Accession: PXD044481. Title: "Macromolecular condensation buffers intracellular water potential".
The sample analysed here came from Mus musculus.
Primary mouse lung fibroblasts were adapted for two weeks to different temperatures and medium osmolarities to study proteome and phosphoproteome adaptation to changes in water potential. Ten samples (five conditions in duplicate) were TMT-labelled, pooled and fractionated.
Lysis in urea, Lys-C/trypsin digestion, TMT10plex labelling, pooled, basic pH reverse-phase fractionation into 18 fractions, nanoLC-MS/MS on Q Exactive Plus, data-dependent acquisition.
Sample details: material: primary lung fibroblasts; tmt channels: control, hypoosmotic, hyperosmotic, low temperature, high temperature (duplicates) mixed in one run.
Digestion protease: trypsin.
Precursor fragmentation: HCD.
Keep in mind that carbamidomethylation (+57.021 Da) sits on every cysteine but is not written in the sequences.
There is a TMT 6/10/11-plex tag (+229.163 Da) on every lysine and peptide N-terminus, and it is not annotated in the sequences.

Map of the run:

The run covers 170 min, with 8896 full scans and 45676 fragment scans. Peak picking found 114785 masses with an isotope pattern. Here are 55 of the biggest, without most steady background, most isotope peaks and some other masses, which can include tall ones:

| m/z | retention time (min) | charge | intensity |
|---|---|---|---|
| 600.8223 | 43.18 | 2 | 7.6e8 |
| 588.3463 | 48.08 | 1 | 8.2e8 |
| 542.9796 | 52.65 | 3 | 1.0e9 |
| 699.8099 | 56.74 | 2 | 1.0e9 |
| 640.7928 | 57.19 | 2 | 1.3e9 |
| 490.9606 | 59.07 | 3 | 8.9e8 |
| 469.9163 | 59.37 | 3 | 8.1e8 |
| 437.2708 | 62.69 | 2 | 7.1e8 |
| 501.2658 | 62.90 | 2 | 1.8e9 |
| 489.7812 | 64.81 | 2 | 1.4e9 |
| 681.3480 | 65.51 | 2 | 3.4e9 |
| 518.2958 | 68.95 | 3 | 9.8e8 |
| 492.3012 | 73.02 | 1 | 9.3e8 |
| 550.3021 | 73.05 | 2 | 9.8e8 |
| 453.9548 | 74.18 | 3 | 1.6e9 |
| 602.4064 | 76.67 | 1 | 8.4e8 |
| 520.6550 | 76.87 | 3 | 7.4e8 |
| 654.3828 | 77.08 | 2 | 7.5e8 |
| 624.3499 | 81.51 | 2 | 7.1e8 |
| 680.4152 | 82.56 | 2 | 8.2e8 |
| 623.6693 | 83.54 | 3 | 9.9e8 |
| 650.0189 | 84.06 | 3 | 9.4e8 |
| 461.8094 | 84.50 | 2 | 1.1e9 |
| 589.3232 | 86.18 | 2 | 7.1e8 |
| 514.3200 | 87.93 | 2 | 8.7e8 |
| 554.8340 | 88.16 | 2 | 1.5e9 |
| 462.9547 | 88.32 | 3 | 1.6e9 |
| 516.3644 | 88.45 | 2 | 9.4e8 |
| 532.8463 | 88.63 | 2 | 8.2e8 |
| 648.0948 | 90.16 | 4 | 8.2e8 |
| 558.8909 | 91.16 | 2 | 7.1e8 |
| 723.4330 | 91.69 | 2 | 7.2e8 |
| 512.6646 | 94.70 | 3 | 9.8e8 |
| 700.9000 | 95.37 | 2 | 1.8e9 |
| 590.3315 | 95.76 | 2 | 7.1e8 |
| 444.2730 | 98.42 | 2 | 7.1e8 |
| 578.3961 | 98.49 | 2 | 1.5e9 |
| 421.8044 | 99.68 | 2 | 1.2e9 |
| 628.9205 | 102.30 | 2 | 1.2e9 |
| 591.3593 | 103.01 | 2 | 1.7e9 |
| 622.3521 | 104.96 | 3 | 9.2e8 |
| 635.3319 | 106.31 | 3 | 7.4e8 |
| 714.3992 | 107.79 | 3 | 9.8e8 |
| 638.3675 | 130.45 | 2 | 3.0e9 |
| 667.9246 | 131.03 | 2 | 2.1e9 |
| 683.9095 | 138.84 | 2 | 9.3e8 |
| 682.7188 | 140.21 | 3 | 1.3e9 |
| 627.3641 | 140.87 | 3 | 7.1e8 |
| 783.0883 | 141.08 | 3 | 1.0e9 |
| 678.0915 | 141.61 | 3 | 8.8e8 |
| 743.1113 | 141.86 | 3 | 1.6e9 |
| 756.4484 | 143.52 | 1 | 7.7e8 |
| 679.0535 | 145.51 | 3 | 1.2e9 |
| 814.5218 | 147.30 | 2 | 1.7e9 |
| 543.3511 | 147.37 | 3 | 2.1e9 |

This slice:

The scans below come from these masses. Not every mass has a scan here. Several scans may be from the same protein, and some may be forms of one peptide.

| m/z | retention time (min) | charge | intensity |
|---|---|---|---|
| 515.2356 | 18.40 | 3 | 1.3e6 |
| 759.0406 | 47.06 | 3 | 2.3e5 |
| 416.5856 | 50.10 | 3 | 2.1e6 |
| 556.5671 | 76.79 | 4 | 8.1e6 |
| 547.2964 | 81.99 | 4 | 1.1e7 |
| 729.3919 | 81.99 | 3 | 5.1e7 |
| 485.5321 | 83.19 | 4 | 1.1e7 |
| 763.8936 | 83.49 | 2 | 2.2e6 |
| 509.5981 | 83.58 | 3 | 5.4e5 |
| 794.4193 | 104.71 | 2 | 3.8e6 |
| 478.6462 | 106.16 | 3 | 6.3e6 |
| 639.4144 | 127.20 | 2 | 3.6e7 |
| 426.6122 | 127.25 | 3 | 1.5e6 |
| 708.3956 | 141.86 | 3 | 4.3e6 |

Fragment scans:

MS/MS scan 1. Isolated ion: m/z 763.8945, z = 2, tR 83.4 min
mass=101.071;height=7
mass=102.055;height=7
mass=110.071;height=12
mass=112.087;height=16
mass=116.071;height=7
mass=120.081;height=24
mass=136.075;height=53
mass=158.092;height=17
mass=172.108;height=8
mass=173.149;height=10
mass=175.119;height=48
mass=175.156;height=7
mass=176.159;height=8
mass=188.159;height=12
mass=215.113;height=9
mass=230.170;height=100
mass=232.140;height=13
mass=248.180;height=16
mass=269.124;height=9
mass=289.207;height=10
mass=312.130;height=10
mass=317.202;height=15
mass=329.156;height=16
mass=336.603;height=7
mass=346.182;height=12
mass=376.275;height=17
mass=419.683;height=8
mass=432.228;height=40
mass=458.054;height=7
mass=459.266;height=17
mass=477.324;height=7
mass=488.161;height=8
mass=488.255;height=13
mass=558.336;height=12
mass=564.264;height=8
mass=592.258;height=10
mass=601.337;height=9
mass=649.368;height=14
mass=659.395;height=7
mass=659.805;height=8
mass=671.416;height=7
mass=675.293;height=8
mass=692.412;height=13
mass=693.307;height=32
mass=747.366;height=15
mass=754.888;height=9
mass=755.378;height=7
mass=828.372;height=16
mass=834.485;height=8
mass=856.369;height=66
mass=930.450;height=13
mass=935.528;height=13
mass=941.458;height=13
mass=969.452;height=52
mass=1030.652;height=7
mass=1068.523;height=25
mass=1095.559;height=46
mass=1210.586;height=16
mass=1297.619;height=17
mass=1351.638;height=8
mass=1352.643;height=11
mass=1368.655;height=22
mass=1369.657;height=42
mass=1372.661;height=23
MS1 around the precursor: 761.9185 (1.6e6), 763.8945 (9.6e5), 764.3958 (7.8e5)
Suggested sequence: SDCTYIVLNGR
Confidence: 99%
Ion assignments: 112.087 is imm(R-NH3), 136.075 is imm(Y), 158.092 is y1-NH3, 175.119 is y1, 215.113 is y2-NH3, 230.170 is intact tag, 232.140 is y2, 289.207 is a1, 317.202 is b1, 329.156 is y3-NH3, 346.182 is y3, 432.228 is b2, 459.266 is y4, 558.336 is y5, 564.264 is a3, 592.258 is b3, 671.416 is y6, 675.293 is b4-H2O, 693.307 is b4, 754.888 is p-H2O²⁺, 755.378 is p-NH3²⁺, 828.372 is a5, 834.485 is y7, 856.369 is b5, 935.528 is y8, 941.458 is a6, 969.452 is b6, 1068.523 is b7, 1095.559 is y9, 1210.586 is y10

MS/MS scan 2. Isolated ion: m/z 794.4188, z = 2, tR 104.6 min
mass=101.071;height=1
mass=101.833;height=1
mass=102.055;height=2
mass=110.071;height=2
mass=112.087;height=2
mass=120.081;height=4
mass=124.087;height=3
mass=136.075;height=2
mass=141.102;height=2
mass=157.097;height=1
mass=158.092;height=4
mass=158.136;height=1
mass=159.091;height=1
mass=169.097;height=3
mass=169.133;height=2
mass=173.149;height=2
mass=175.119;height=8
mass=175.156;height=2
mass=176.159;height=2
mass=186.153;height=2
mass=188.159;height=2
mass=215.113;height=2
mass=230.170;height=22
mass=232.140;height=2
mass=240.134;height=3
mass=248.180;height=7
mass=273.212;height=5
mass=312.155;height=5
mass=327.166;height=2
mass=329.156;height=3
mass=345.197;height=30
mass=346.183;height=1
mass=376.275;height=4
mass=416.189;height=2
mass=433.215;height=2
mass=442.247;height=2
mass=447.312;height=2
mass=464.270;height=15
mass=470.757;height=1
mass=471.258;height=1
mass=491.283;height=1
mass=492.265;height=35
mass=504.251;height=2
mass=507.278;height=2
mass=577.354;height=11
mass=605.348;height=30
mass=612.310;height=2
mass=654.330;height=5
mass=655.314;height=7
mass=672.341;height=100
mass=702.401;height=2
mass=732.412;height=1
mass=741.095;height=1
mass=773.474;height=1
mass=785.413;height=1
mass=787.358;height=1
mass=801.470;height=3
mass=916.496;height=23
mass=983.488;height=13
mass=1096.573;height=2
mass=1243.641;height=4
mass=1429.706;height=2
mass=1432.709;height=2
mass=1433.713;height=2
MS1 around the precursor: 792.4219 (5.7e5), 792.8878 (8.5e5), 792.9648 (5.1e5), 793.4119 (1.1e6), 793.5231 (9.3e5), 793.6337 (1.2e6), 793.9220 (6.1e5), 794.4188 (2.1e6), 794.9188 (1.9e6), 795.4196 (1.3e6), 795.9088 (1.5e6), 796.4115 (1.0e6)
Suggested sequence: DFLPVDPAASNGR
Confidence: 99%
Ion assignments: 112.087 is imm(R-NH3), 120.081 is imm(F), 141.102 is internal PA-CO, 158.092 is y1-NH3, 169.097 is internal PA, 175.119 is y1, 215.113 is y2-NH3, 230.170 is intact tag, 232.140 is y2, 240.134 is internal PAA, 312.155 is internal PVD, 327.166 is internal PAAS, 329.156 is y3-NH3, 345.197 is b1, 346.183 is y3, 416.189 is y4-NH3, 433.215 is y4, 464.270 is a2, 492.265 is b2, 504.251 is y5, 577.354 is a3, 605.348 is b3, 654.330 is y7-H2O, 655.314 is y7-NH3, 672.341 is y7, 702.401 is b4, 773.474 is a5, 785.413 is p-H2O²⁺, 801.470 is b5, 916.496 is b6, 983.488 is y10, 1096.573 is y11, 1243.641 is y12

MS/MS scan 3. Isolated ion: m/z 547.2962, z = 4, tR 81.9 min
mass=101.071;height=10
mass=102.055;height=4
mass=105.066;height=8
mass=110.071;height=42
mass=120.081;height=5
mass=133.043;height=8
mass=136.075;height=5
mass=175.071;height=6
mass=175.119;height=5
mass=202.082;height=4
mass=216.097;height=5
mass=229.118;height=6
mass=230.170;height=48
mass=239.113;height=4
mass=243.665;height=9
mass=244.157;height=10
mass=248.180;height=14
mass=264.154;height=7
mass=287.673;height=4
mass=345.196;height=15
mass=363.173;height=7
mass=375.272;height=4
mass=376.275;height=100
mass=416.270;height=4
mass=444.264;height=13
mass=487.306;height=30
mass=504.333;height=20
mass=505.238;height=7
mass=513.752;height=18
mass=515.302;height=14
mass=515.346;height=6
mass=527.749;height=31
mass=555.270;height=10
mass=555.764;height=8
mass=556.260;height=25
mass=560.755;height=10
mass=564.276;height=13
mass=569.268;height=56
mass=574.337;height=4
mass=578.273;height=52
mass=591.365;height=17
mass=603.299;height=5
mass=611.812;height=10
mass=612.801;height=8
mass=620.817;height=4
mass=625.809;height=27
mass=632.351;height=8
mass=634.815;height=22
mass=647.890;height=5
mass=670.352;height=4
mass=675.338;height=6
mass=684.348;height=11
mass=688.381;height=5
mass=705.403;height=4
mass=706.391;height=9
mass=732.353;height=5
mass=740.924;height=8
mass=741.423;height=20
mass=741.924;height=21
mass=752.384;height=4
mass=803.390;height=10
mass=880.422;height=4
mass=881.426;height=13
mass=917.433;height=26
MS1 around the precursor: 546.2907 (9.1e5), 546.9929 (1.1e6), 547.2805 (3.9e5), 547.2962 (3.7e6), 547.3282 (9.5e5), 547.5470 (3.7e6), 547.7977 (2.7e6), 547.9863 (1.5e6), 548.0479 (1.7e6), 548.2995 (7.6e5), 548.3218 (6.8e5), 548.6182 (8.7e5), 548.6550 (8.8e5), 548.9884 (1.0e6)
Suggested sequence: DVACGANHTLVLDSQK
Confidence: 99%
Ion assignments: 101.071 is imm(Q), 110.071 is imm(H), 133.043 is imm(C(cam)), 216.097 is internal SQ, 229.118 is internal LD, 230.170 is intact tag, 239.113 is internal HT, 244.157 is y2-NH3²⁺, 287.673 is y3-NH3²⁺, 345.196 is b1, 376.275 is y1, 416.270 is a2, 444.264 is b2, 487.306 is a3, 504.333 is y2, 515.302 is b3, 527.749 is b8²⁺, 569.268 is b9-H2O²⁺, 574.337 is y3-NH3, 578.273 is b9²⁺, 591.365 is y3, 625.809 is b10-H2O²⁺, 634.815 is b10²⁺, 675.338 is b4, 684.348 is b11²⁺, 688.381 is y4-H2O, 706.391 is y4, 732.353 is b5, 803.390 is b6, 917.433 is b7

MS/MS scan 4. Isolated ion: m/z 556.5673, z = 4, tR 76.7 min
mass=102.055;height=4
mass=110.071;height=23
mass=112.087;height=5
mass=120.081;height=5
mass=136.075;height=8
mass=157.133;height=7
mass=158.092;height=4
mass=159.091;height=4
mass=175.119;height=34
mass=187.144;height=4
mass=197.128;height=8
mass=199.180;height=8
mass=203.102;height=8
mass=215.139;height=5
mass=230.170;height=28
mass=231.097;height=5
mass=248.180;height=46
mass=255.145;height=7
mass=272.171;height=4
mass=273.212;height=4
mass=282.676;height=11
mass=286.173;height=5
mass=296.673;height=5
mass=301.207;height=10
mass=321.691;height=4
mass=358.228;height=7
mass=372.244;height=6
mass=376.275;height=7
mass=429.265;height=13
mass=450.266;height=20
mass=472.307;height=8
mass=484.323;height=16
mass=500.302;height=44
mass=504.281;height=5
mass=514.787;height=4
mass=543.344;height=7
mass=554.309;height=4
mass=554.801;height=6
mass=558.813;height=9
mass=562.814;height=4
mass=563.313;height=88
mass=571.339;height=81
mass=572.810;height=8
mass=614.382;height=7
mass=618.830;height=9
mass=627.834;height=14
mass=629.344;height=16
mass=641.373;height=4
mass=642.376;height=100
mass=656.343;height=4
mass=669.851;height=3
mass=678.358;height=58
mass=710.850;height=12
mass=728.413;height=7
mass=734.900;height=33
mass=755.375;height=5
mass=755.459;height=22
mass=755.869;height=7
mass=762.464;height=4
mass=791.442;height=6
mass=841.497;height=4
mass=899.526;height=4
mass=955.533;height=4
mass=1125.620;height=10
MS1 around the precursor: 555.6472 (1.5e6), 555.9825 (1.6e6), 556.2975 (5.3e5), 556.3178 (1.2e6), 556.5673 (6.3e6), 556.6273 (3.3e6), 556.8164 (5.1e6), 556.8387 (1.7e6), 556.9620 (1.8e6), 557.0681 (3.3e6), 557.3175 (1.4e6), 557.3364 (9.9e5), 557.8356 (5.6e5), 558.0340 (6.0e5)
Suggested sequence: AAGAAAIITEPEHTKER
Confidence: 99%
Ion assignments: 102.055 is imm(E), 110.071 is imm(H), 112.087 is imm(R-NH3), 158.092 is y1-NH3, 175.119 is y1, 187.144 is internal IT-CO, 197.128 is internal IT-H2O, 203.102 is internal TE-CO, 215.139 is internal IT, 230.170 is intact tag, 231.097 is internal TE, 273.212 is a1, 301.207 is b1, 372.244 is b2, 429.265 is b3, 450.266 is y5²⁺, 472.307 is a4, 500.302 is b4, 514.787 is y6²⁺, 543.344 is a5, 554.309 is y7-H2O²⁺, 554.801 is y7-NH3²⁺, 563.313 is y7²⁺, 571.339 is b5, 614.382 is a6, 618.830 is y8-H2O²⁺, 627.834 is y8²⁺, 642.376 is b6, 669.851 is y9-NH3²⁺, 678.358 is y9²⁺, 734.900 is y10²⁺, 755.459 is b7, 762.464 is y4, 791.442 is y11²⁺, 899.526 is y5, 1125.620 is y7
Probable co-eluting peptide: ANVDVLPR [z=2] - 272.171 is y2, 484.323 is y4, 629.344 is b4, 728.413 is b5, 841.497 is b6

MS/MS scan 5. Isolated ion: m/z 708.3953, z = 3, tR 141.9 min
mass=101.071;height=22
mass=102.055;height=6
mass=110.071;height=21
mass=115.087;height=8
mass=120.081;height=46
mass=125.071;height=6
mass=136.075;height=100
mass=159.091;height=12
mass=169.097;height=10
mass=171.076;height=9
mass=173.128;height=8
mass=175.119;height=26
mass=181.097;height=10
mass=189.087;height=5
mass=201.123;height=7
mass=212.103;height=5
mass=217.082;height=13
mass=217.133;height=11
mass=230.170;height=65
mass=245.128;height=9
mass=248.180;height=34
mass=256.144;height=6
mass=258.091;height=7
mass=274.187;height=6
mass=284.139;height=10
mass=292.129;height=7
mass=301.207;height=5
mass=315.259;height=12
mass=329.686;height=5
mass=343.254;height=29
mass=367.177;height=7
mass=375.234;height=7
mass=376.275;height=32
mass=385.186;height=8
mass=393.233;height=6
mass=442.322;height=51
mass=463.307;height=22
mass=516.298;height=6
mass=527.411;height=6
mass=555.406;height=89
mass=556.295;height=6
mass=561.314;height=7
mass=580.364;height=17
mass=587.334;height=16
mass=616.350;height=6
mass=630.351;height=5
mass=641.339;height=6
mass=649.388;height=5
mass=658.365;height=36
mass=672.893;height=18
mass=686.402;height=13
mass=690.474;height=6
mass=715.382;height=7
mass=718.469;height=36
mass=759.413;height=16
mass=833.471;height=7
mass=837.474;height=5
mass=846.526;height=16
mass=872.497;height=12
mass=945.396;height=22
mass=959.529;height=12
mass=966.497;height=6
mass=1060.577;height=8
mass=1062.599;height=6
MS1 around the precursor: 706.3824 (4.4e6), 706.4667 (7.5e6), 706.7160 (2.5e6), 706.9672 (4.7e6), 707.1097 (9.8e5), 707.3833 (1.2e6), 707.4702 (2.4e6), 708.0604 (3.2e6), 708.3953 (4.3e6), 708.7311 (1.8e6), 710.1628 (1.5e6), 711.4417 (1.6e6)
Suggested sequence: IVLYQTDTSLTPWTVR picked at isotope +1
Confidence: 99%
Ion assignments: 101.071 is imm(Q), 136.075 is imm(Y), 159.091 is imm(W), 171.076 is internal TS-H2O, 173.128 is internal SL-CO, 175.119 is y1, 189.087 is internal TS, 201.123 is internal SL, 217.082 is internal TD, 230.170 is intact tag, 256.144 is internal PW-CO, 274.187 is y2, 284.139 is internal PW, 292.129 is internal YQ, 315.259 is a1, 329.686 is y5²⁺, 343.254 is b1, 367.177 is internal TPW-H2O, 375.234 is y3, 385.186 is internal TPW, 442.322 is b2, 527.411 is a3, 555.406 is b3, 561.314 is y4, 641.339 is y5-NH3, 658.365 is y5, 690.474 is a4, 718.469 is b4, 759.413 is y6, 846.526 is b5, 872.497 is y7, 959.529 is y8, 1060.577 is y9, 1062.599 is b7

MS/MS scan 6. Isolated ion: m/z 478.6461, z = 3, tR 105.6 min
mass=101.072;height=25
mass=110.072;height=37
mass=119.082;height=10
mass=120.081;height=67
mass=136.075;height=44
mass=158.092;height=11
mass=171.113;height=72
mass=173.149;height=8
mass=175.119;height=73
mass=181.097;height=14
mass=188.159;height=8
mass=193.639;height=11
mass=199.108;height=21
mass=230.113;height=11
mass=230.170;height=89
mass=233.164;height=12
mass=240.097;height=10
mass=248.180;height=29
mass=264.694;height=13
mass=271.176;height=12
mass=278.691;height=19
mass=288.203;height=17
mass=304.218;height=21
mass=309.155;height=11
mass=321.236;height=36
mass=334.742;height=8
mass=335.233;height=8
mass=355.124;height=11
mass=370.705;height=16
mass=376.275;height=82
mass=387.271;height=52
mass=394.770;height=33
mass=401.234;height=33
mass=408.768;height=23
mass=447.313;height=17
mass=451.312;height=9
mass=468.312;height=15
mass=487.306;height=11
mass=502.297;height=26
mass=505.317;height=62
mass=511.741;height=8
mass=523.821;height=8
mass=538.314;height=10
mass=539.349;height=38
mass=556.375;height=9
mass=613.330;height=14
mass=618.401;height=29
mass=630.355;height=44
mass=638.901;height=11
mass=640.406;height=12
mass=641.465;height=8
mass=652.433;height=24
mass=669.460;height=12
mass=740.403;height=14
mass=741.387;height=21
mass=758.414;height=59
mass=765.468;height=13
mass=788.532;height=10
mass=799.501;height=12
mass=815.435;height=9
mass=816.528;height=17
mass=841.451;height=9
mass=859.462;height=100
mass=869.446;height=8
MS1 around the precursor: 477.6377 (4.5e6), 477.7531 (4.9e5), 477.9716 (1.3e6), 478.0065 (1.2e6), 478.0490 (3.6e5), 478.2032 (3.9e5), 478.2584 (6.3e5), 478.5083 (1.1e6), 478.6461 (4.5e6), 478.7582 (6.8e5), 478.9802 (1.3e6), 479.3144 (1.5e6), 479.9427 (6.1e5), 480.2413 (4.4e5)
Suggested sequence: RVAIFIEK
Confidence: 99%
Ion assignments: 120.081 is imm(F), 193.639 is b1²⁺, 230.170 is intact tag, 278.691 is b3²⁺, 335.233 is b4²⁺, 376.275 is y1, 408.768 is b5²⁺, 468.312 is b2-NH3, 487.306 is y2-H2O, 505.317 is y2, 539.349 is b3-NH3, 556.375 is b3, 618.401 is y3, 641.465 is a4, 652.433 is b4-NH3, 669.460 is b4, 765.468 is y4, 788.532 is a5, 799.501 is b5-NH3, 816.528 is b5

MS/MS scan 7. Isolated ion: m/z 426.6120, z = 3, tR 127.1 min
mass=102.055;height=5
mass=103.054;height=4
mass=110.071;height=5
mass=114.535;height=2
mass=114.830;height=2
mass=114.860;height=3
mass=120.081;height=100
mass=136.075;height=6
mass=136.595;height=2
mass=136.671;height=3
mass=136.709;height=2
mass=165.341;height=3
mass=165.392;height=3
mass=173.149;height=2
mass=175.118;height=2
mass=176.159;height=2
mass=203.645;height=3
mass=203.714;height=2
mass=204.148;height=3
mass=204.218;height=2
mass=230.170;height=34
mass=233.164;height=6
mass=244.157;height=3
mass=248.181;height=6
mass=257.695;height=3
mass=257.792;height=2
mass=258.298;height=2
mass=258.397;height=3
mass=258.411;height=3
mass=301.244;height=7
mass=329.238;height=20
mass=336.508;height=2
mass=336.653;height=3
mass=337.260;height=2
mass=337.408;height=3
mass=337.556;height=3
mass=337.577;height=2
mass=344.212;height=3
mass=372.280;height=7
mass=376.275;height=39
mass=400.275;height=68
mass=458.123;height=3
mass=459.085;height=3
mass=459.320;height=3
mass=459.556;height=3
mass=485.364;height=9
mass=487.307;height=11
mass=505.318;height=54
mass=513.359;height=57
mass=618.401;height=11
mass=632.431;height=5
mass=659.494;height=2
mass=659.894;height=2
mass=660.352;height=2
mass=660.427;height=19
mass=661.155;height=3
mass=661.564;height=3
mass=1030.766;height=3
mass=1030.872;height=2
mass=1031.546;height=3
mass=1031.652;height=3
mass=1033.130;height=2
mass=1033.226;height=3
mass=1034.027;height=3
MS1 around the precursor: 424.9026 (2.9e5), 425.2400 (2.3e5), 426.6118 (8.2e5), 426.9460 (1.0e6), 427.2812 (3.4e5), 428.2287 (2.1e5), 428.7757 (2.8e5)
Compared with scan 6, the neutral mass is about 156.10 Da lighter. The peaks in common include that scan's y1, y2 and y3. Moved by the same mass: that scan's b3 to 400.275 (b2 here), b4 to 513.359 (b3 here), b5 to 660.427 (b4 here).
Suggested sequence: VAIFIEK
Confidence: 98%
Ion assignments: 102.055 is imm(E), 120.081 is imm(F), 230.170 is intact tag, 244.157 is y2-H2O²⁺, 301.244 is a1, 329.238 is b1, 372.280 is a2, 376.275 is y1, 400.275 is b2, 485.364 is a3, 487.307 is y2-H2O, 505.318 is y2, 513.359 is b3, 618.401 is y3, 632.431 is a4, 660.427 is b4

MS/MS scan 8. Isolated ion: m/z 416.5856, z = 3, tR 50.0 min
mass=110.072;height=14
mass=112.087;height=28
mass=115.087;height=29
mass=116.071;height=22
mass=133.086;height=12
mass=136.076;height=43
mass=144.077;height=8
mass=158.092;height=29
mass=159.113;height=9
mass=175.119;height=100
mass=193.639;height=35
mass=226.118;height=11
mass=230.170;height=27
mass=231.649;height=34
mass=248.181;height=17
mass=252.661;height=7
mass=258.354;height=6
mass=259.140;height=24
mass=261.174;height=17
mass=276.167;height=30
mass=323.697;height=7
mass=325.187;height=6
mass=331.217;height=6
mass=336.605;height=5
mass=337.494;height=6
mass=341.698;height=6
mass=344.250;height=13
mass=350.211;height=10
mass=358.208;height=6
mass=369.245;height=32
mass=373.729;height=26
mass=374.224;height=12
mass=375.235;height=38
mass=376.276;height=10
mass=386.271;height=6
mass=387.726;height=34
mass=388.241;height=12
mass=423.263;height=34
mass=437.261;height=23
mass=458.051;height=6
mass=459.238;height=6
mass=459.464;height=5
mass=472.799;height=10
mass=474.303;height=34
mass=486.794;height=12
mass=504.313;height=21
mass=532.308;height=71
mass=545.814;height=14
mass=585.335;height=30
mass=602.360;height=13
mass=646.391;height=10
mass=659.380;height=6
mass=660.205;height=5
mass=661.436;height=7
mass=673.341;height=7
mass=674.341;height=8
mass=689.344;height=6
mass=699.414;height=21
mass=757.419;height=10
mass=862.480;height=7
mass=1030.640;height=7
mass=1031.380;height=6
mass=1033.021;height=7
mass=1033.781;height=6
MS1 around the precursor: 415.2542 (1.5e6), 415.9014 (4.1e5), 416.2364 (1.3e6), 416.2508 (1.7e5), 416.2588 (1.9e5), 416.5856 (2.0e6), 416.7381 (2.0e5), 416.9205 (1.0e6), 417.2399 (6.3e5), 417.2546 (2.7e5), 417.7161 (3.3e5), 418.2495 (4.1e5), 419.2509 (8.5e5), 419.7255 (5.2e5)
Suggested sequence: RYPQVVTR
Confidence: 99%
Ion assignments: 112.087 is imm(R-NH3), 136.076 is imm(Y), 158.092 is y1-NH3, 175.119 is y1, 193.639 is b1²⁺, 226.118 is internal PQ, 230.170 is intact tag, 259.140 is y2-NH3, 276.167 is y2, 323.697 is b3²⁺, 325.187 is internal PQV, 341.698 is y6-NH3²⁺, 350.211 is y6²⁺, 358.208 is y3-NH3, 375.235 is y3, 386.271 is b1, 387.726 is b4²⁺, 437.261 is b5²⁺, 474.303 is y4, 486.794 is b6²⁺, 532.308 is b2-NH3, 585.335 is y5-NH3, 602.360 is y5, 646.391 is b3, 699.414 is y6, 757.419 is b4-NH3, 862.480 is y7

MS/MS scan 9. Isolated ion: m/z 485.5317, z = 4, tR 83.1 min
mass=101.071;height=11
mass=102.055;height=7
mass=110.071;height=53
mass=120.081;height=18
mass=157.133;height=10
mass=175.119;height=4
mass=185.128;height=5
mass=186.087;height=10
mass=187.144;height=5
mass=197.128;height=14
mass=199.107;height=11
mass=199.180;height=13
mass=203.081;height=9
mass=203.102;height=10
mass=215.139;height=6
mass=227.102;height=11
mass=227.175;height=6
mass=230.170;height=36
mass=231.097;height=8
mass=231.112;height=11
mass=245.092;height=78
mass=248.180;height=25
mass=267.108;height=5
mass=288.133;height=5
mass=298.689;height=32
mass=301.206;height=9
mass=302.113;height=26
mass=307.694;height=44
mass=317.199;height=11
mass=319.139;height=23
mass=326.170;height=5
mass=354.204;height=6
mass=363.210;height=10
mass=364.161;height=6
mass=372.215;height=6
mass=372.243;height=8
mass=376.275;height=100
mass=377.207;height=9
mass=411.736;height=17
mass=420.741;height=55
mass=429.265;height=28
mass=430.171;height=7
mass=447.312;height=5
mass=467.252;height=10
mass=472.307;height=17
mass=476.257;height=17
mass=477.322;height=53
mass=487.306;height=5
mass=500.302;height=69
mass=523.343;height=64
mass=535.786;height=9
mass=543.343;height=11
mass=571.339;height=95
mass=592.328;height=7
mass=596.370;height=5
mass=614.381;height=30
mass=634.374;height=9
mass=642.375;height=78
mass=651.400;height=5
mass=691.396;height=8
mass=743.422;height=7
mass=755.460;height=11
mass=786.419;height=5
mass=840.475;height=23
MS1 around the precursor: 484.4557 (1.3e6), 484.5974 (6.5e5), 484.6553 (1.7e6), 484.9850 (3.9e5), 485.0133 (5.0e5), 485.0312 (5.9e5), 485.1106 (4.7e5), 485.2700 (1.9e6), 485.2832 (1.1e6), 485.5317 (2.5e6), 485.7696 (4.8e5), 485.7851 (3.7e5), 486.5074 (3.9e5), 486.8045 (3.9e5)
Suggested sequence: AAGAAAIITEPEHTK picked at isotope +1
Confidence: 99%
Ion assignments: 102.055 is imm(E), 110.071 is imm(H), 157.133 is internal AI-CO, 185.128 is internal AI, 187.144 is internal IT-CO, 197.128 is internal IT-H2O, 199.107 is internal EP-CO, 199.180 is internal II-CO, 203.102 is internal TE-CO, 215.139 is internal IT, 227.102 is internal EP, 227.175 is internal II, 230.170 is intact tag, 231.097 is internal TE, 267.108 is internal EH, 298.689 is y3-H2O²⁺, 301.206 is b1, 307.694 is y3²⁺, 363.210 is y4-H2O²⁺, 364.161 is internal PEH, 372.215 is y4²⁺, 372.243 is b2, 376.275 is y1, 411.736 is y5-H2O²⁺, 420.741 is y5²⁺, 429.265 is b3, 472.307 is a4, 476.257 is y6-H2O²⁺, 477.322 is y2, 500.302 is b4, 535.786 is y7²⁺, 543.343 is a5, 571.339 is b5, 592.328 is y8²⁺, 596.370 is y3-H2O, 614.381 is y3, 642.375 is b6, 743.422 is y4, 755.460 is b7, 840.475 is y5

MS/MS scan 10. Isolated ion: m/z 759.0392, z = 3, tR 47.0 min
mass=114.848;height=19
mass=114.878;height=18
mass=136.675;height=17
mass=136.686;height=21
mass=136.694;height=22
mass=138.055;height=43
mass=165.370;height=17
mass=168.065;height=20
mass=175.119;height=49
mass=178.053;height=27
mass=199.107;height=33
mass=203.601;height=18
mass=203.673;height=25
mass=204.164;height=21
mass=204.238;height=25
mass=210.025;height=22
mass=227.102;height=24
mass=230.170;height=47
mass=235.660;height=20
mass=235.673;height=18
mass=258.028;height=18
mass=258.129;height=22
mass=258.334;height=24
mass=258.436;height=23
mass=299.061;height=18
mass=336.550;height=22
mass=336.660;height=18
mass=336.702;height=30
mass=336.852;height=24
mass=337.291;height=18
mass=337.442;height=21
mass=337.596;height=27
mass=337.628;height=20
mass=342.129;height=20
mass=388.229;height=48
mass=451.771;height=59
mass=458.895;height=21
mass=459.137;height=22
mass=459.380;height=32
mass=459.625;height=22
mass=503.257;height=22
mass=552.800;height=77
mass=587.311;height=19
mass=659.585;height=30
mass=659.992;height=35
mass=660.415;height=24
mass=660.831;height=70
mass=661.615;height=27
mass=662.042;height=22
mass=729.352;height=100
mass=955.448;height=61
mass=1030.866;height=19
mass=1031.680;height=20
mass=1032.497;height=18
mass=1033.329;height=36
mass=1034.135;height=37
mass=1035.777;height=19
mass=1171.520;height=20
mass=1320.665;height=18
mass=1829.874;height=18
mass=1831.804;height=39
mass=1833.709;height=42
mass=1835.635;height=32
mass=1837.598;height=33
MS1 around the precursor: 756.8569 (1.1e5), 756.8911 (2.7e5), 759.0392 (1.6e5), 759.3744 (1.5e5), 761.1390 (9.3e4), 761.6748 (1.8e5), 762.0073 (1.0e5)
Suggested sequence: KAEDSDSEPEPEDNVR
Confidence: 90%
Ion assignments: 175.119 is y1, 230.170 is intact tag, 342.129 is internal PED, 388.229 is y3, 451.771 is b4²⁺, 503.257 is y4, 552.800 is b6²⁺, 587.311 is b7-H2O²⁺, 660.831 is b8²⁺, 729.352 is y6, 955.448 is y8, 1171.520 is y10, 1320.665 is b8

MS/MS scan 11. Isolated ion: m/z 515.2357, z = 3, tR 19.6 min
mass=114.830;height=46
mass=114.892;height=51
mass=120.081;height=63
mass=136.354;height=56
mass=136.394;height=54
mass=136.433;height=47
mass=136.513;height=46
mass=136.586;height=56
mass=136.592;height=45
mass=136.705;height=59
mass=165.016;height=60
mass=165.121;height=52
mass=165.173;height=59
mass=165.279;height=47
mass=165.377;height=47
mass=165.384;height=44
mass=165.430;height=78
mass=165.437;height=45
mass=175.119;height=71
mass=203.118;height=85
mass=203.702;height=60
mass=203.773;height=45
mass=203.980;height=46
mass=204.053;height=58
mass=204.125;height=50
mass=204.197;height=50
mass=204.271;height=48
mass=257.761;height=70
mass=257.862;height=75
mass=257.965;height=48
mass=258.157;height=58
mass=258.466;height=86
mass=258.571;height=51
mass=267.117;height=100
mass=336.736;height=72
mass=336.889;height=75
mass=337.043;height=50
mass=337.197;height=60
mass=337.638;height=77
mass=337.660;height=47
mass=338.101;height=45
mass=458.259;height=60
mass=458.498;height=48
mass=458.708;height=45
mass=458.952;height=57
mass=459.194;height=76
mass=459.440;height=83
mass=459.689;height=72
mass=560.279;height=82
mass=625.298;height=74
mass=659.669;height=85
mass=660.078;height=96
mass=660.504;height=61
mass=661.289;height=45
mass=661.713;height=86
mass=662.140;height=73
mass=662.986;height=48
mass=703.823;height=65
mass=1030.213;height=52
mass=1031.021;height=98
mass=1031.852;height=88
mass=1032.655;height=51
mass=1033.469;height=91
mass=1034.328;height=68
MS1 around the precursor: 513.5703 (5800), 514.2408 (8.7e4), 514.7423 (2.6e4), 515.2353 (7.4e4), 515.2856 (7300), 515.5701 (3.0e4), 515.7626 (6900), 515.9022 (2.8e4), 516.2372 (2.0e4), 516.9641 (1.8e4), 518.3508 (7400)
Suggested sequence: no peptide assigned

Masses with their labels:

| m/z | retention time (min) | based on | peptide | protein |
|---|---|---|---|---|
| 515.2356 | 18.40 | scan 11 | unlabelled | - |
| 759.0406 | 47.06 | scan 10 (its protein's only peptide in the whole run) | KAEDSDSEPEPEDNVR | Xrn2 (rests on one peptide) |
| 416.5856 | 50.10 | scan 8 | RYPQVVTR | Pnpla6 (or a close relative) |
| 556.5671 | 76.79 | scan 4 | AAGAAAIITEPEHTKER | Rcc2 |
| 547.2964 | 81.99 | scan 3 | DVACGANHTLVLDSQK | Rcc2 |
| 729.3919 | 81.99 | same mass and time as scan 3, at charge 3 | DVACGANHTLVLDSQK | Rcc2 |
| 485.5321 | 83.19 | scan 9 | AAGAAAIITEPEHTK picked at isotope +1 | Rcc2 |
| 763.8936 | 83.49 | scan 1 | SDCTYIVLNGR | Pnpla6 |
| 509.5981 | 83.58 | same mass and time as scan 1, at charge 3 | SDCTYIVLNGR | Pnpla6 |
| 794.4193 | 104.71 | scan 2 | DFLPVDPAASNGR | Ptprf |
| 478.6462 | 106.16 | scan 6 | RVAIFIEK | Rcc2 |
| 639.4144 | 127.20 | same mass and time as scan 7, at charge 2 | VAIFIEK | Rcc2 |
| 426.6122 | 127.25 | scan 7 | VAIFIEK | Rcc2 |
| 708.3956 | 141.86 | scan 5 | IVLYQTDTSLTPWTVR picked at isotope +1 | Pnpla6 |

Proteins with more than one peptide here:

- Scans 1, 5 and 8: 3 peptides of Patatin-like phospholipase domain-containing protein 6 (Pnpla6, Q3TRM4). These scans cover residues 644-654, 715-722 and 831-846 of its 1355 residues. 1 of the peptides could also come from a close relative.
- Scans 3, 4, 6, 7 and 9: 5 peptides of Protein RCC2 (Rcc2, Q8BK67). These scans cover residues 76-92, 309-316 and 332-347 of its 520 residues.